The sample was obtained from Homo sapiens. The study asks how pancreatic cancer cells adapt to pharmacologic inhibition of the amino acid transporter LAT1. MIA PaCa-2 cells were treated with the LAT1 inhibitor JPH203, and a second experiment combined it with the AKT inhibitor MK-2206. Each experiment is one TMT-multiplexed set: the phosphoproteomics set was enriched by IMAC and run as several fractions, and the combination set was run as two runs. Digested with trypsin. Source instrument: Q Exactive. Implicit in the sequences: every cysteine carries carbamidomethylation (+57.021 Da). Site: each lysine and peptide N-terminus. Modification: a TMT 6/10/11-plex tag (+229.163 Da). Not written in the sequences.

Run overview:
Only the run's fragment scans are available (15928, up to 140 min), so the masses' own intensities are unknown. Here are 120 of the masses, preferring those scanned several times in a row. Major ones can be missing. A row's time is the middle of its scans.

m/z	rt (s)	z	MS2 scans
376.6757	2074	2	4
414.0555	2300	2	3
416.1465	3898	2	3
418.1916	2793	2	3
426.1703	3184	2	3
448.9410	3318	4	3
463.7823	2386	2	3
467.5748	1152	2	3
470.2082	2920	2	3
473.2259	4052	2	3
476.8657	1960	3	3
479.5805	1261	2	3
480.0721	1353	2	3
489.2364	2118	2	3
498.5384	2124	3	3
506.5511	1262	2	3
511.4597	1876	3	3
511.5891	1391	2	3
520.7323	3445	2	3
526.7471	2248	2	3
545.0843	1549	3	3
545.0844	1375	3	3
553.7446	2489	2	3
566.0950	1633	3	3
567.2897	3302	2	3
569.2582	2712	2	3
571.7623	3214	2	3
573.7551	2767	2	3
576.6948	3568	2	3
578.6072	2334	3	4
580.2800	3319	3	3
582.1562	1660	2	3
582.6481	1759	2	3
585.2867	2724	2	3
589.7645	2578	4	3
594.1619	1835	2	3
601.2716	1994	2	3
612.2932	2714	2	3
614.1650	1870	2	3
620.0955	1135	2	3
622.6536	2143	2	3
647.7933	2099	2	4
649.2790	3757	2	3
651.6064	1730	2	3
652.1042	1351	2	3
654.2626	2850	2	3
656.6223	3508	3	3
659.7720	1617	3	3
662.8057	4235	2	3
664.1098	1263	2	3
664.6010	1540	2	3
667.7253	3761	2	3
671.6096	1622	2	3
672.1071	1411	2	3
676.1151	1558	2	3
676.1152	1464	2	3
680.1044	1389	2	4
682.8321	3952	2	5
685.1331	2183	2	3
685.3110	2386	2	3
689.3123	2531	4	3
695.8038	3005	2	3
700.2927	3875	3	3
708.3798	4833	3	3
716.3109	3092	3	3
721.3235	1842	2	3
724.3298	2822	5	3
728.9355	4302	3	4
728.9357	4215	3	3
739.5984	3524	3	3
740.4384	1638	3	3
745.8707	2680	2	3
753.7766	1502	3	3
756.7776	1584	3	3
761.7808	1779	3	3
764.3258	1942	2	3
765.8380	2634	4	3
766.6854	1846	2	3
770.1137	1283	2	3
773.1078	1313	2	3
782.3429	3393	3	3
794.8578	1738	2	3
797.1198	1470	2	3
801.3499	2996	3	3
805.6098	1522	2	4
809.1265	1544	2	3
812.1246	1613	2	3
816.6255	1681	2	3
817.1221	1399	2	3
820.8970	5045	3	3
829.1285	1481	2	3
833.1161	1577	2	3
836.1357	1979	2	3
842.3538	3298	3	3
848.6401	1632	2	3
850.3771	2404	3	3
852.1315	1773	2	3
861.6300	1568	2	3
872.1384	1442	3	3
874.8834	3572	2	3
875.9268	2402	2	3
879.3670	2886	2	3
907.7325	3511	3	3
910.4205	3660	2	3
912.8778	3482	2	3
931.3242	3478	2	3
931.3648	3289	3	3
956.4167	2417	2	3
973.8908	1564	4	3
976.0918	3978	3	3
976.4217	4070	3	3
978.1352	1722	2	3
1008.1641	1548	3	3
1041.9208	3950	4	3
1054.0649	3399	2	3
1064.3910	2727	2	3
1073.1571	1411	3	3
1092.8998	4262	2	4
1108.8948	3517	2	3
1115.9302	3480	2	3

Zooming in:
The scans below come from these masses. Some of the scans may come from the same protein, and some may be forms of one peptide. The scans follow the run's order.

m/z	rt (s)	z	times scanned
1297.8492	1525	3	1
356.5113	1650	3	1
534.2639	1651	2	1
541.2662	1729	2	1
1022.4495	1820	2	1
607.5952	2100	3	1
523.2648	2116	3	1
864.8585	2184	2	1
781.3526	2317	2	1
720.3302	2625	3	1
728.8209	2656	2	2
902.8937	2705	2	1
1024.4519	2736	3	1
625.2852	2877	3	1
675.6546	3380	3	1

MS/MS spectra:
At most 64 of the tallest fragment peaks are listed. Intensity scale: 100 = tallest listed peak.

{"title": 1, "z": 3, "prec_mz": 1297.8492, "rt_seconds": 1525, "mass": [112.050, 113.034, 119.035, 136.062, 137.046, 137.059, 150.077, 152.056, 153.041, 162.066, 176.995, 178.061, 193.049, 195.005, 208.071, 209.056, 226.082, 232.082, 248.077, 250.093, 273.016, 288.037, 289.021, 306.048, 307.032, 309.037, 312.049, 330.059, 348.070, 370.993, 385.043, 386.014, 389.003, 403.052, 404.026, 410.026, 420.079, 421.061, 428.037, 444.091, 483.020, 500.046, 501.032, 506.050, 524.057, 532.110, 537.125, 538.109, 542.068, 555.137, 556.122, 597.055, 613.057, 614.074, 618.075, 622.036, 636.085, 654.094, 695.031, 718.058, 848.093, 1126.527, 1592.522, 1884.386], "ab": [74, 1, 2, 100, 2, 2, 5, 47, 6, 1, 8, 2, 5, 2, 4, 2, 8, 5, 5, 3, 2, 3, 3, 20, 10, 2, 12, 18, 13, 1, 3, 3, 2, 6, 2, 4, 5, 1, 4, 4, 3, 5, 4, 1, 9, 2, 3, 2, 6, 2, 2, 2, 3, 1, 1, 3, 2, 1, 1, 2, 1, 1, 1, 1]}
Fragment assignments: -
Ranked matches: no peptide assigned

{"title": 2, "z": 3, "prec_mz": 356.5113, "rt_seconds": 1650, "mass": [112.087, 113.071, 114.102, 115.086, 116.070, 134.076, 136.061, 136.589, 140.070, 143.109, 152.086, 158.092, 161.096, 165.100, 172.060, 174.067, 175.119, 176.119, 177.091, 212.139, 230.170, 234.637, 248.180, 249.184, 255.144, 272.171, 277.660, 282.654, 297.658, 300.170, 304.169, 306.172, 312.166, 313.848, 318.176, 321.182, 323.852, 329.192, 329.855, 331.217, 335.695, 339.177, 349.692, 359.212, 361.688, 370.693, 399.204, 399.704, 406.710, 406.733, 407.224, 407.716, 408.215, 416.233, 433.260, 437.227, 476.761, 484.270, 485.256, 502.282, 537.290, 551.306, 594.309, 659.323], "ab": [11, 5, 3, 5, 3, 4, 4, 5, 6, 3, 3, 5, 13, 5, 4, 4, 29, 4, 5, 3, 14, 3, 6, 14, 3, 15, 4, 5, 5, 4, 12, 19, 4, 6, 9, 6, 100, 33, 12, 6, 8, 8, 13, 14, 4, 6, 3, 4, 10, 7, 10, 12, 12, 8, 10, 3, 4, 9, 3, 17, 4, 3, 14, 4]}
Fragment assignments:
mz,ion
323.852,precursor-H3PO4+++
329.192,y3
175.119,y1
306.172,y6-H3PO4++
272.171,y2
359.212,b1
230.170,whole tag
349.692,b5-H3PO4++
112.087,R-NH3 immonium
416.233,b2
321.182,b4-H3PO4++
331.217,a1
136.589,y2++
158.092,y1-NH3
165.100,y3++
312.166,y3-NH3
277.660,y5-H3PO4++
485.256,b3-H3PO4
255.144,y2-NH3
234.637,y4-NH3++
Ranked matches:
1. EGS[Phospho]RGPR	very high, 99%

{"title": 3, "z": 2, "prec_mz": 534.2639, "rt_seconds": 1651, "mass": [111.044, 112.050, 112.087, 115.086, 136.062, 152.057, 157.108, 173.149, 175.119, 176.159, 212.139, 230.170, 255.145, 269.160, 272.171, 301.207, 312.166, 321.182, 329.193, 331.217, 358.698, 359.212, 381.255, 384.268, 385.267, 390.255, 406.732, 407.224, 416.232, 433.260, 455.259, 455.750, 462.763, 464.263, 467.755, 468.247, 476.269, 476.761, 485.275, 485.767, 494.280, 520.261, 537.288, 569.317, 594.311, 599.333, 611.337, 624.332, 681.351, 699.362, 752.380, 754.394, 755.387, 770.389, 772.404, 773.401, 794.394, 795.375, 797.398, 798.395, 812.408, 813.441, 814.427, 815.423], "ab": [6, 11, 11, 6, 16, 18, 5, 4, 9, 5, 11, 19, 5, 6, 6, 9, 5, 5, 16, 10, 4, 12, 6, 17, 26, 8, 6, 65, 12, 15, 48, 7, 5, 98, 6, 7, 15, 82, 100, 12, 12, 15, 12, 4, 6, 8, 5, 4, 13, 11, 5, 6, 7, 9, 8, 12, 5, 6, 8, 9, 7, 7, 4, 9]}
Same neutral mass as scan 2, in a different charge state and at about the same time. Shared peaks include scan 2's b1, b2, y1, y2 and y3.
Fragment assignments:
mz,ion
485.275,precursor-H3PO4++
230.170,whole tag
329.193,y3
416.232,b2
359.212,b1
112.087,R-NH3 immonium
331.217,a1
175.119,y1
272.171,y2
611.337,y6-H3PO4
255.145,y2-NH3
157.108,y1-H2O
321.182,b4-H3PO4++
312.166,y3-NH3
Ranked matches:
1. EGS[Phospho]RGPR	high, 95%

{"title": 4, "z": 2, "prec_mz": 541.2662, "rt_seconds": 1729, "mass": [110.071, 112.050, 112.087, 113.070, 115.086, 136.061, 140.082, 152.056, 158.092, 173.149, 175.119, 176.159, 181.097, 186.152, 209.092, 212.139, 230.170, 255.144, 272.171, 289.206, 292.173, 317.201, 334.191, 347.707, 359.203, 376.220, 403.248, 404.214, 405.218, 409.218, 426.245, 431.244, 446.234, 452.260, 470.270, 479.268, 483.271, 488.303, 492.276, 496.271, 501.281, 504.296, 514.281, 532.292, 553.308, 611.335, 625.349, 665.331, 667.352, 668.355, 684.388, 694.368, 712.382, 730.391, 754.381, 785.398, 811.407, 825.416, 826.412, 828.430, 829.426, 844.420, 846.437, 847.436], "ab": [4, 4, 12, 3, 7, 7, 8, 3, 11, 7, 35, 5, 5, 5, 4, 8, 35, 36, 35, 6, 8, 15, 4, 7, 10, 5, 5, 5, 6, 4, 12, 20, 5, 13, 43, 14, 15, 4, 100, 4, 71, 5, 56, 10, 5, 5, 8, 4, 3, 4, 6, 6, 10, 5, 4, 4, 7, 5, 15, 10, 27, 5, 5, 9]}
Fragment assignments:
mz,ion
492.276,precursor-H3PO4++
514.281,b3-H3PO4
470.270,y4
255.144,y2-NH3
230.170,whole tag
175.119,y1
272.171,y2
431.244,b2
317.201,b1
452.260,y4-H2O
112.087,R-NH3 immonium
158.092,y1-NH3
712.382,b5-H3PO4
289.206,a1
403.248,a2
611.335,b4-H3PO4
553.308,y5-H3PO4
667.352,y6-H3PO4
Ranked matches:
1. SNT[Phospho]PTPR	high, 90%
2. SNTPT[Phospho]PR	very low, 10%
Positional isomers that this scan does not fully resolve.

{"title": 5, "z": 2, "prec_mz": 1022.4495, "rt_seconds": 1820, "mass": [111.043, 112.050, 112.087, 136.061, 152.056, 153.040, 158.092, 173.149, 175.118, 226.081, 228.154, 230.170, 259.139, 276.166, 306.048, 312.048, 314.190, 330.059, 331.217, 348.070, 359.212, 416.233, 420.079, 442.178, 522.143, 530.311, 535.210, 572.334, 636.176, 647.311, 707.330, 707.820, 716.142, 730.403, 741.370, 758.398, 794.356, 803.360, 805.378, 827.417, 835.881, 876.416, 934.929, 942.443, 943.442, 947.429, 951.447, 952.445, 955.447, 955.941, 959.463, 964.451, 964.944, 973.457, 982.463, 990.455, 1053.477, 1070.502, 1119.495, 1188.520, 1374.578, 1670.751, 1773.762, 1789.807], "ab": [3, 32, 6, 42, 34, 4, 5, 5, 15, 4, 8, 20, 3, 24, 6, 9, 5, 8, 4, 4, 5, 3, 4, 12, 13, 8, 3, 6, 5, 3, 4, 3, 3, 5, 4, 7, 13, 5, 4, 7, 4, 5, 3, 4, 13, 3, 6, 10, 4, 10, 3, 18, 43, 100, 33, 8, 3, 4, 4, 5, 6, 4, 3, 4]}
Fragment assignments:
mz,ion
973.457,precursor-H3PO4++
276.166,y2
230.170,whole tag
175.118,y1
794.356,y15-H3PO4++
990.455,y9
827.417,b6-H3PO4
758.398,b5
1374.578,y13-H3PO4
112.087,R-NH3 immonium
572.334,b3
1188.520,y11-H3PO4
730.403,a5
359.212,b1
876.416,y8
158.092,y1-NH3
1119.495,y10
1070.502,b8-H3PO4
707.330,b12-H3PO4++
835.881,b14-H3PO4++
331.217,a1
1670.751,b14-H3PO4
805.378,y7
741.370,b5-NH3
416.233,b2
259.139,y2-NH3
647.311,y5
Ranked matches:
1. EGRGES[Phospho]ENAGTNQETR	very high, 99%

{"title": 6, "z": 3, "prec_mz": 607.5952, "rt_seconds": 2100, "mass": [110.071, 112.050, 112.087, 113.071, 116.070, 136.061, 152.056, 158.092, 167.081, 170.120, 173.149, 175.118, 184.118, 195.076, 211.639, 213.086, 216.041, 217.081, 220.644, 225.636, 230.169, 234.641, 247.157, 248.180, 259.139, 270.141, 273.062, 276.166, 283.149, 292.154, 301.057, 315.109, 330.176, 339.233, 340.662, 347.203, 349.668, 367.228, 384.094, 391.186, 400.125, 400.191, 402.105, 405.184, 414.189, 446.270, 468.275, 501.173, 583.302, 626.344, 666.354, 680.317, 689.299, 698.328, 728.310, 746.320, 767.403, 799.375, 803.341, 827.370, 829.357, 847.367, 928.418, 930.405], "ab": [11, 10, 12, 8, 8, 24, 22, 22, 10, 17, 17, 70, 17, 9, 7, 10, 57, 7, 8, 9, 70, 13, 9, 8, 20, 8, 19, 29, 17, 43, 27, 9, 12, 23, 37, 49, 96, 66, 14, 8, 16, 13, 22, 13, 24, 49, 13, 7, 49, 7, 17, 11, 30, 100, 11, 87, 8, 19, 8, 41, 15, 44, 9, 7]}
Fragment assignments:
mz,ion
698.328,b4
349.668,b4++
746.320,y6
230.169,whole tag
175.118,y1
367.228,b1
216.041,Y(ph) immonium
446.270,y4
347.203,y3
583.302,b3
847.367,y7
292.154,b3++
827.370,b5
340.662,b4-H2O++
689.299,y5
276.166,y2
301.057,internal GY[Phospho]
414.189,b5++
339.233,a1
158.092,y1-NH3
402.105,internal TGY[Phospho]
259.139,y2-NH3
273.062,internal GY[Phospho]-CO
799.375,a5
283.149,b3-H2O++
184.118,b1++
400.125,internal GY[Phospho]V
829.357,y7-H2O
384.094,internal TGY[Phospho]-H2O
468.275,b2
234.641,b2++
405.184,b5-H2O++
330.176,y3-NH3
112.087,R-NH3 immonium
680.317,b4-H2O
728.310,y6-H2O
110.071,H immonium
225.636,b2-H2O++
930.405,y8-CH4SO
217.081,internal TD
501.173,internal TGY[Phospho]V
Ranked matches:
1. HTDDEM[Oxidation]TGY[Phospho]VATR	high, 95%

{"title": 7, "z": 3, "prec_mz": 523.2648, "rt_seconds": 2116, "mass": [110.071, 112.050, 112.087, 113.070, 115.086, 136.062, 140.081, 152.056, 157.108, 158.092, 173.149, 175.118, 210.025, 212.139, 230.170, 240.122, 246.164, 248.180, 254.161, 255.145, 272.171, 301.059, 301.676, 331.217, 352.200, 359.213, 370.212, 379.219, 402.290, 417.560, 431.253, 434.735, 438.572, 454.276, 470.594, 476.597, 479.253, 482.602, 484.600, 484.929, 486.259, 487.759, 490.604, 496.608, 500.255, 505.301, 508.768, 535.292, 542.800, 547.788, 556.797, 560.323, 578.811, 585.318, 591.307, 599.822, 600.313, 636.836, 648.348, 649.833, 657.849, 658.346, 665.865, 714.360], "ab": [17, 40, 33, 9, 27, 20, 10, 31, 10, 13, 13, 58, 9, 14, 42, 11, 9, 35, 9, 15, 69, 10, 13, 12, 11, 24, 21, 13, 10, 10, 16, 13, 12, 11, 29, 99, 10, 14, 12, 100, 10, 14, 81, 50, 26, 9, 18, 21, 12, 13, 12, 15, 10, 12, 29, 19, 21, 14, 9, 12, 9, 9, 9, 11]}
Fragment assignments:
mz,ion
490.604,precursor-H3PO4+++
272.171,y2
175.118,y1
230.170,whole tag
112.087,R-NH3 immonium
500.255,b6-NH3++
359.213,b1
370.212,y6-H3PO4++
599.822,b8-H3PO4++
508.768,b6++
255.145,y2-NH3
158.092,y1-NH3
301.676,b3++
434.735,y7-H3PO4++
331.217,a1
556.797,b7-NH3++
585.318,b3-NH3
454.276,y4-H3PO4
714.360,b4-NH3
157.108,y1-H2O
648.348,b9-H3PO4++
254.161,y2-H2O
Ranked matches:
1. ESREERLS[Phospho]PR	very high, 99%

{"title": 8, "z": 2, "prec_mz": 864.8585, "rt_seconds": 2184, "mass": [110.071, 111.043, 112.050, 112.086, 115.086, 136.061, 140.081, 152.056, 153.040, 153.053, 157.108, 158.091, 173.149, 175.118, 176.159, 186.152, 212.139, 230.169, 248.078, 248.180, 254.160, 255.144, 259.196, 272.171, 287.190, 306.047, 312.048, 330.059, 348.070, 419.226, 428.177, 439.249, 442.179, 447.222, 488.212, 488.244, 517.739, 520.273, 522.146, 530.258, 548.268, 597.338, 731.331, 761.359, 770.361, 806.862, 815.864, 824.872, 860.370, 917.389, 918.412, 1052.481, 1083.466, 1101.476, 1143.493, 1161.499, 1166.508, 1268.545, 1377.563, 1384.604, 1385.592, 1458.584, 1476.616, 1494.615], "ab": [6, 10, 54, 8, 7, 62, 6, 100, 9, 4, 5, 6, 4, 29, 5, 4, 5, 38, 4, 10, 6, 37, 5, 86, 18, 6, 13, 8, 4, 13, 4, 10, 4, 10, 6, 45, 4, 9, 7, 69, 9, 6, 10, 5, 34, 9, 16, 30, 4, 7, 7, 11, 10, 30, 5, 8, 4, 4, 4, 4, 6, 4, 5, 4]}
Fragment assignments:
mz,ion
272.171,y2
530.258,b3-H3PO4
488.244,y4
230.169,whole tag
255.144,y2-NH3
1101.476,y11
175.118,y1
287.190,b1
815.864,precursor-H3PO4++
419.226,a2
447.222,b2
731.331,y7
1083.466,y11-H2O
112.086,R-NH3 immonium
917.389,y9
254.160,y2-H2O
158.091,y1-NH3
157.108,y1-H2O
259.196,a1
1143.493,b10-H3PO4
428.177,internal PSGEG
860.370,y8
Ranked matches:
1. GCT[Phospho]PSGEGADSEPR	high, 95%

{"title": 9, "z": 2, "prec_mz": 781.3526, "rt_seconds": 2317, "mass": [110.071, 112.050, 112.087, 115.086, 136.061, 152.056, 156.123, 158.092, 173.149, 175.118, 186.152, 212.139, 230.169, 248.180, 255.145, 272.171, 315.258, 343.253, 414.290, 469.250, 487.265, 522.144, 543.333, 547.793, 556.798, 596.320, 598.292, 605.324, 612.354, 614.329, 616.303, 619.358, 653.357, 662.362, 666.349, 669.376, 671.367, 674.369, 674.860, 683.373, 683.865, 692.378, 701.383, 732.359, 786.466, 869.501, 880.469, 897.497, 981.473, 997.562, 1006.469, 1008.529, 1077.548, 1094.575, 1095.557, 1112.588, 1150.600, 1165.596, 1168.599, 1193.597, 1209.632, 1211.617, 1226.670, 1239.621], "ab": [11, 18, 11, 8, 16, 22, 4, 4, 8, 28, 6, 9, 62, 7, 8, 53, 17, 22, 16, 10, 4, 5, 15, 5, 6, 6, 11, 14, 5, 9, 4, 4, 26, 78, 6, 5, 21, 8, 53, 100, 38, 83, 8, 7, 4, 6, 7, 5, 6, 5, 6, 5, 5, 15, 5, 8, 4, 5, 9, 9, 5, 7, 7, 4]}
Fragment assignments:
mz,ion
230.169,whole tag
272.171,y2
175.118,y1
343.253,b1
315.258,a1
414.290,b2
543.333,b3
112.087,R-NH3 immonium
598.292,y5-H3PO4
469.250,y4-H3PO4
255.145,y2-NH3
732.359,precursor-H3PO4++
897.497,b6-H3PO4
612.354,b4-H3PO4
158.092,y1-NH3
Ranked matches:
1. LAES[Phospho]REQS[Phospho]PR	very high, 99%

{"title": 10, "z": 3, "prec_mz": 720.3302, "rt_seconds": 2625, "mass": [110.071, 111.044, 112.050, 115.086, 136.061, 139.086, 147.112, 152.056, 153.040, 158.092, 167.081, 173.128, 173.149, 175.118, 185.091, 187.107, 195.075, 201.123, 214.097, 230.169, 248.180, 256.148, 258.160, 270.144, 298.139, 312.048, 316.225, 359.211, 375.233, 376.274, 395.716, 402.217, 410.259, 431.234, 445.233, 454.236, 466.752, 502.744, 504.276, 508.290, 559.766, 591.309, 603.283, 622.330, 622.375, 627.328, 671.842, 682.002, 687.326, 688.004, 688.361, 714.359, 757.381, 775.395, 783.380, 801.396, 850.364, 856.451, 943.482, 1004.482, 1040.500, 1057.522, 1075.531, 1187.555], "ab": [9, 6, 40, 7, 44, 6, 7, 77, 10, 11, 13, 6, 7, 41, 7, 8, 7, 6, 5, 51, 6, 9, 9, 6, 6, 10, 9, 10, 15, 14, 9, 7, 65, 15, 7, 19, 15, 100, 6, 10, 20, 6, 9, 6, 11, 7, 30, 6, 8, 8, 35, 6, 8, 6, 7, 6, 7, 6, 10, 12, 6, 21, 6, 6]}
Fragment assignments:
mz,ion
502.744,b7++
230.169,whole tag
175.118,y1
688.361,y6
1057.522,y10-H3PO4
559.766,b8++
375.233,y3
1004.482,b7
158.092,y1-NH3
359.211,b1
943.482,y9-H3PO4
258.160,b2++
757.381,y7-H2O
687.326,b11-H3PO4++
445.233,b6++
627.328,b3-NH3
714.359,b4-NH3
591.309,y5
856.451,y8-H2O
504.276,y4
801.396,b5-NH3
1187.555,b9-H3PO4
775.395,y7
Ranked matches:
1. ERESSAN[Deamidated]NS[Phospho]VSPSESLR	high, 90%

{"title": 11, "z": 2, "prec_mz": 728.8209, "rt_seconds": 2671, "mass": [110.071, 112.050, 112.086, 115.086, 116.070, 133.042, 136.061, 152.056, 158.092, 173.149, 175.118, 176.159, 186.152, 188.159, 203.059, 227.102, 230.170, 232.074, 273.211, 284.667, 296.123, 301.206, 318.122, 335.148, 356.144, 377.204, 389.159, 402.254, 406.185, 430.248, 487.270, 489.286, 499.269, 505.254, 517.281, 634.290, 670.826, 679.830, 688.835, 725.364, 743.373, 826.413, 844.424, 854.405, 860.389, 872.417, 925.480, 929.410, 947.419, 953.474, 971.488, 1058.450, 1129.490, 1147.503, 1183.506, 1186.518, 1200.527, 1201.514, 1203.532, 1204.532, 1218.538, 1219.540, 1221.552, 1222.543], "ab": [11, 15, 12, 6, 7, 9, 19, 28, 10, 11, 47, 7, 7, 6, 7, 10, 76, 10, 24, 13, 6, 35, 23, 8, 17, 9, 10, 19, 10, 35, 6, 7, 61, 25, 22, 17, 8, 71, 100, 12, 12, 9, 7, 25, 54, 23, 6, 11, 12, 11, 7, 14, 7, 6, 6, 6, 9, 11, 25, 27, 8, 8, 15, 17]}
Fragment assignments:
mz,ion
230.170,whole tag
679.830,precursor-H3PO4++
499.269,b3-H3PO4
860.389,y7
175.118,y1
430.248,b2
301.206,b1
505.254,y4
854.405,b6-H3PO4
273.211,a1
318.122,y2-NH3
402.254,a2
356.144,internal PEE
634.290,y5
1058.450,y9-H3PO4
725.364,b5-H3PO4
112.086,R-NH3 immonium
929.410,y8-H3PO4
953.474,b7-H3PO4
232.074,internal AC
406.185,y3
158.092,y1-NH3
389.159,y3-NH3
227.102,internal PE
133.042,C(cam) immonium
335.148,y2
Ranked matches:
1. AES[Phospho]PEEVACR	very high, 99%

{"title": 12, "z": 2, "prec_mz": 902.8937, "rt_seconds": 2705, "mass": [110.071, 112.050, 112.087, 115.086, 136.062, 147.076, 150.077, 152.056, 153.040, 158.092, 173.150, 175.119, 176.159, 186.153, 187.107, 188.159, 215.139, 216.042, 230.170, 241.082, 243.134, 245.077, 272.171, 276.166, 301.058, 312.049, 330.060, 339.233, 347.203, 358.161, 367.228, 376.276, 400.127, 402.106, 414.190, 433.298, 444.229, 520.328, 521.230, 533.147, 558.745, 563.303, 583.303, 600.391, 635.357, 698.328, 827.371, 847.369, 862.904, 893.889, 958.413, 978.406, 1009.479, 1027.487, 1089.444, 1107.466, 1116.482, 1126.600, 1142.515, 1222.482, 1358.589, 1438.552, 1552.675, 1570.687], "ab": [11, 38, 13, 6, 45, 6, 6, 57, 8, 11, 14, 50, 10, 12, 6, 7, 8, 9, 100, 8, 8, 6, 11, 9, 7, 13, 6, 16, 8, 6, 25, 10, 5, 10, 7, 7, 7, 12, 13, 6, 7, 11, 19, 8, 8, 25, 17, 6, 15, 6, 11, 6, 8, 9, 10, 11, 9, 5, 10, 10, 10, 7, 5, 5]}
Against scan 6, this peptide measures about 15.99 Da lighter. Recurring here: scan 6's b1, b3, b4, b5, y1, y2, y3 and y7.
Fragment assignments:
mz,ion
230.170,whole tag
175.119,y1
367.228,b1
698.328,b4
583.303,b3
827.371,b5
339.233,a1
521.230,b7-H2O++
112.087,R-NH3 immonium
158.092,y1-NH3
110.071,H immonium
958.413,b6
1089.444,y9-H2O
1222.482,y10
402.106,internal TGY[Phospho]
216.042,Y(ph) immonium
276.166,y2
1116.482,b8
347.203,y3
1438.552,y12
558.745,b8++
893.889,precursor-H2O++
978.406,y8
533.147,internal MTGY[Phospho]
847.369,y7
400.127,internal GY[Phospho]V
Ranked matches:
1. HTDDEMTGY[Phospho]VATR	very high, 98%

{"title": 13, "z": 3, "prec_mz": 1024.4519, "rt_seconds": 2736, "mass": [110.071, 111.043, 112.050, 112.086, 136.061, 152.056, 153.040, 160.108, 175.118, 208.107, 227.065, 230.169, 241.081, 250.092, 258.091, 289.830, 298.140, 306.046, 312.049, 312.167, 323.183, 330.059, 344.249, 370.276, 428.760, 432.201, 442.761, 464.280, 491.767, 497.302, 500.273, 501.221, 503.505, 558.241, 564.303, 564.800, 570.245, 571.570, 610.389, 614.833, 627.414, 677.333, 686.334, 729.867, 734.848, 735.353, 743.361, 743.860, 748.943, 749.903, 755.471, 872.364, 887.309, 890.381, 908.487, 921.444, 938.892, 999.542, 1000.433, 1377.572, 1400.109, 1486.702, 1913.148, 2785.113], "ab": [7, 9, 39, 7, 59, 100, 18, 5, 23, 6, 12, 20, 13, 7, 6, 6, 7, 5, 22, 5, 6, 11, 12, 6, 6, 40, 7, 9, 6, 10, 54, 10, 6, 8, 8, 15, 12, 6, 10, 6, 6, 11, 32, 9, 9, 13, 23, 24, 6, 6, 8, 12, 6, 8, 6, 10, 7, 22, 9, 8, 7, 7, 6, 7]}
Fragment assignments:
mz,ion
500.273,b6++
432.201,y3
686.334,b9++
743.860,b10++ isotope
743.361,b10++
175.118,y1
999.542,b6
230.169,whole tag
735.353,b10-NH3++ isotope
677.333,b9-H2O++
497.302,b2-NH3
610.389,b3-NH3
501.221,y4-H2O
921.444,b13++
734.848,b10-NH3++
564.303,b7++
755.471,b4
890.381,y8-H3PO4
442.761,b5++
112.086,R-NH3 immonium
627.414,b3
887.309,y7
Ranked matches:
1. RQLQEDQEN[Deamidated]NLQDNQTS[Phospho]NSSPCR	moderate, 70%
2. RQLQEDQ[Deamidated]ENNLQDNQTS[Phospho]NSSPCR	very low, 15%
3. anything else	very low, 15%

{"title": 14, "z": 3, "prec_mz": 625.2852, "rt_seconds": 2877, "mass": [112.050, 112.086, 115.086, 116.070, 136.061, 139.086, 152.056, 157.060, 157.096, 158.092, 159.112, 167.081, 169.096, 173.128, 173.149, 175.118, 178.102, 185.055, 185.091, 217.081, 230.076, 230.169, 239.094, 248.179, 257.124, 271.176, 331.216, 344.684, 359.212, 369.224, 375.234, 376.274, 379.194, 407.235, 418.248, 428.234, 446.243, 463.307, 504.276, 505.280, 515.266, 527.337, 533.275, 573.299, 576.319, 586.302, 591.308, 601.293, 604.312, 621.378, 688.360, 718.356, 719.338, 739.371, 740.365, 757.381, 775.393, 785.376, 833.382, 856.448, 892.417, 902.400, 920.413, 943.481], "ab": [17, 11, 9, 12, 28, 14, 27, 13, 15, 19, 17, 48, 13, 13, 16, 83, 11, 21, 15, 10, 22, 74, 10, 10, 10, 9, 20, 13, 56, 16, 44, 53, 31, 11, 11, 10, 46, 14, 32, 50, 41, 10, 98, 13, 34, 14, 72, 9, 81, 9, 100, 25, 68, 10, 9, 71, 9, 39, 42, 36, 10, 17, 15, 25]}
Fragment assignments:
mz,ion
688.360,y6
533.275,b3
175.118,y1
604.312,b4
230.169,whole tag
591.308,y5
757.381,y7-H3PO4
359.212,b1
505.280,a3
167.081,internal PS-H2O
446.243,b2
375.234,y3
515.266,b3-H2O
856.448,y8-H3PO4
576.319,a4
504.276,y4
379.194,y7-H3PO4++
943.481,y9-H3PO4
718.356,b5
331.216,a1
158.092,y1-NH3
902.400,b7-NH3
185.091,internal PS
157.096,internal PS-CO
586.302,b4-H2O
344.684,y6++
573.299,y5-H2O
418.248,a2
112.086,R-NH3 immonium
217.081,internal SE
428.234,b2-H2O
271.176,y2-NH3
Ranked matches:
1. ESSANNSVS[Phospho]PSESLR picked at isotope +1	high, 85%
2. ESSANN[Deamidated]S[Phospho]VSPSESLR	very low, 10%

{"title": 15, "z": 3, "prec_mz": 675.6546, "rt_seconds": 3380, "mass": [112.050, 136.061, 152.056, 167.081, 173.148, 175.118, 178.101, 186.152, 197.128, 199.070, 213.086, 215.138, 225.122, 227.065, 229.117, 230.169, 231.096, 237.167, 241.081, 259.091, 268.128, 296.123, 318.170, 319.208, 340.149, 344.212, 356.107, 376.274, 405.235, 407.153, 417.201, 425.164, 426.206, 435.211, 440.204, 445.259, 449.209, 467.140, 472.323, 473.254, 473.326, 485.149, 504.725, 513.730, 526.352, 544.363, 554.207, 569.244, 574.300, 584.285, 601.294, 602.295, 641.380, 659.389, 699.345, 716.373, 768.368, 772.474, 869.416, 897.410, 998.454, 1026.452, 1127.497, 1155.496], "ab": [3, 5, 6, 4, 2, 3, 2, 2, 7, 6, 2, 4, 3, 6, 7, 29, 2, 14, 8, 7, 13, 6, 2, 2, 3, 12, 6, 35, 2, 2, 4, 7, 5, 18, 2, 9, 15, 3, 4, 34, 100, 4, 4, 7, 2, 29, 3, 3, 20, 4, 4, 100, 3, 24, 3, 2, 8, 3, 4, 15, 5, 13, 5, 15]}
Fragment assignments:
mz,ion
602.295,b3
473.326,y2
376.274,y1
473.254,b2
230.169,whole tag
544.363,y3
659.389,y4
574.300,a3
897.410,b6-H3PO4
1155.496,b8-H3PO4
237.167,y2++
1026.452,b7-H3PO4
344.212,b1
445.259,a2
768.368,b5-H3PO4
241.081,internal EE-H2O
259.091,internal EE
229.117,internal ID
584.285,b3-H2O
772.474,y5
641.380,y4-H2O
699.345,b4
526.352,y3-H2O
231.096,internal EE-CO
Ranked matches:
1. NEEPS[Phospho]EEEIDAPK	very high, 99%

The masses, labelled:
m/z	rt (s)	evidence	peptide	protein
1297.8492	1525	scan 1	no label	-
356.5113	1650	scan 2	EGS[Phospho]RGPR	DDX21
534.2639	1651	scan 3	EGS[Phospho]RGPR	DDX21
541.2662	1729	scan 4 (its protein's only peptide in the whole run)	SNT[Phospho]PTPR (site uncertain)	TLE3 (or a close relative) (rests on one peptide)
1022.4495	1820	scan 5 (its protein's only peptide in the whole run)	EGRGES[Phospho]ENAGTNQETR	SRSF4 (rests on one peptide)
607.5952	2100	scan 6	HTDDEM[Oxidation]TGY[Phospho]VATR	MAPK14
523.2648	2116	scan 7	ESREERLS[Phospho]PR	PPP1R18
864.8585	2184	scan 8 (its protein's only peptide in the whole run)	GCT[Phospho]PSGEGADSEPR	GPKOW (rests on one peptide)
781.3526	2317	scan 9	LAES[Phospho]REQS[Phospho]PR	PPP1R18
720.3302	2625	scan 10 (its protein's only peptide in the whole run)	ERESSAN[Deamidated]NS[Phospho]VSPSESLR	TLE3 (rests on one peptide)
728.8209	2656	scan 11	AES[Phospho]PEEVACR	HUWE1
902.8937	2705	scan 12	HTDDEMTGY[Phospho]VATR	MAPK14
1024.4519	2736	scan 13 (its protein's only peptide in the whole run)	RQLQEDQEN[Deamidated]NLQDNQTS[Phospho]NSSPCR (uncertain)	PHF3 (rests on one peptide)
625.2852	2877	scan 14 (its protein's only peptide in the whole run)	ESSANNSVS[Phospho]PSESLR picked at isotope +1 (modification uncertain)	TLE3 (rests on one peptide)
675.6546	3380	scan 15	NEEPS[Phospho]EEEIDAPK	DDX21

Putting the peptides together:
- Scans 2, 3 and 15: 2 peptides of Nucleolar RNA helicase 2 (DDX21, Q9NR30). These scans cover residues 117-129 and 749-755 of its 783 residues.
- Scans 4, 10 and 14: 3 peptides of Transducin-like enhancer protein 3 (TLE3, Q04726). These scans cover residues 193-209 and 317-323 of its 772 residues. 1 of the peptides could also come from a close relative.
- Scans 7 and 9: 2 peptides of Phostensin (PPP1R18, Q6NYC8). These scans cover residues 138-147 and 206-215 of its 613 residues.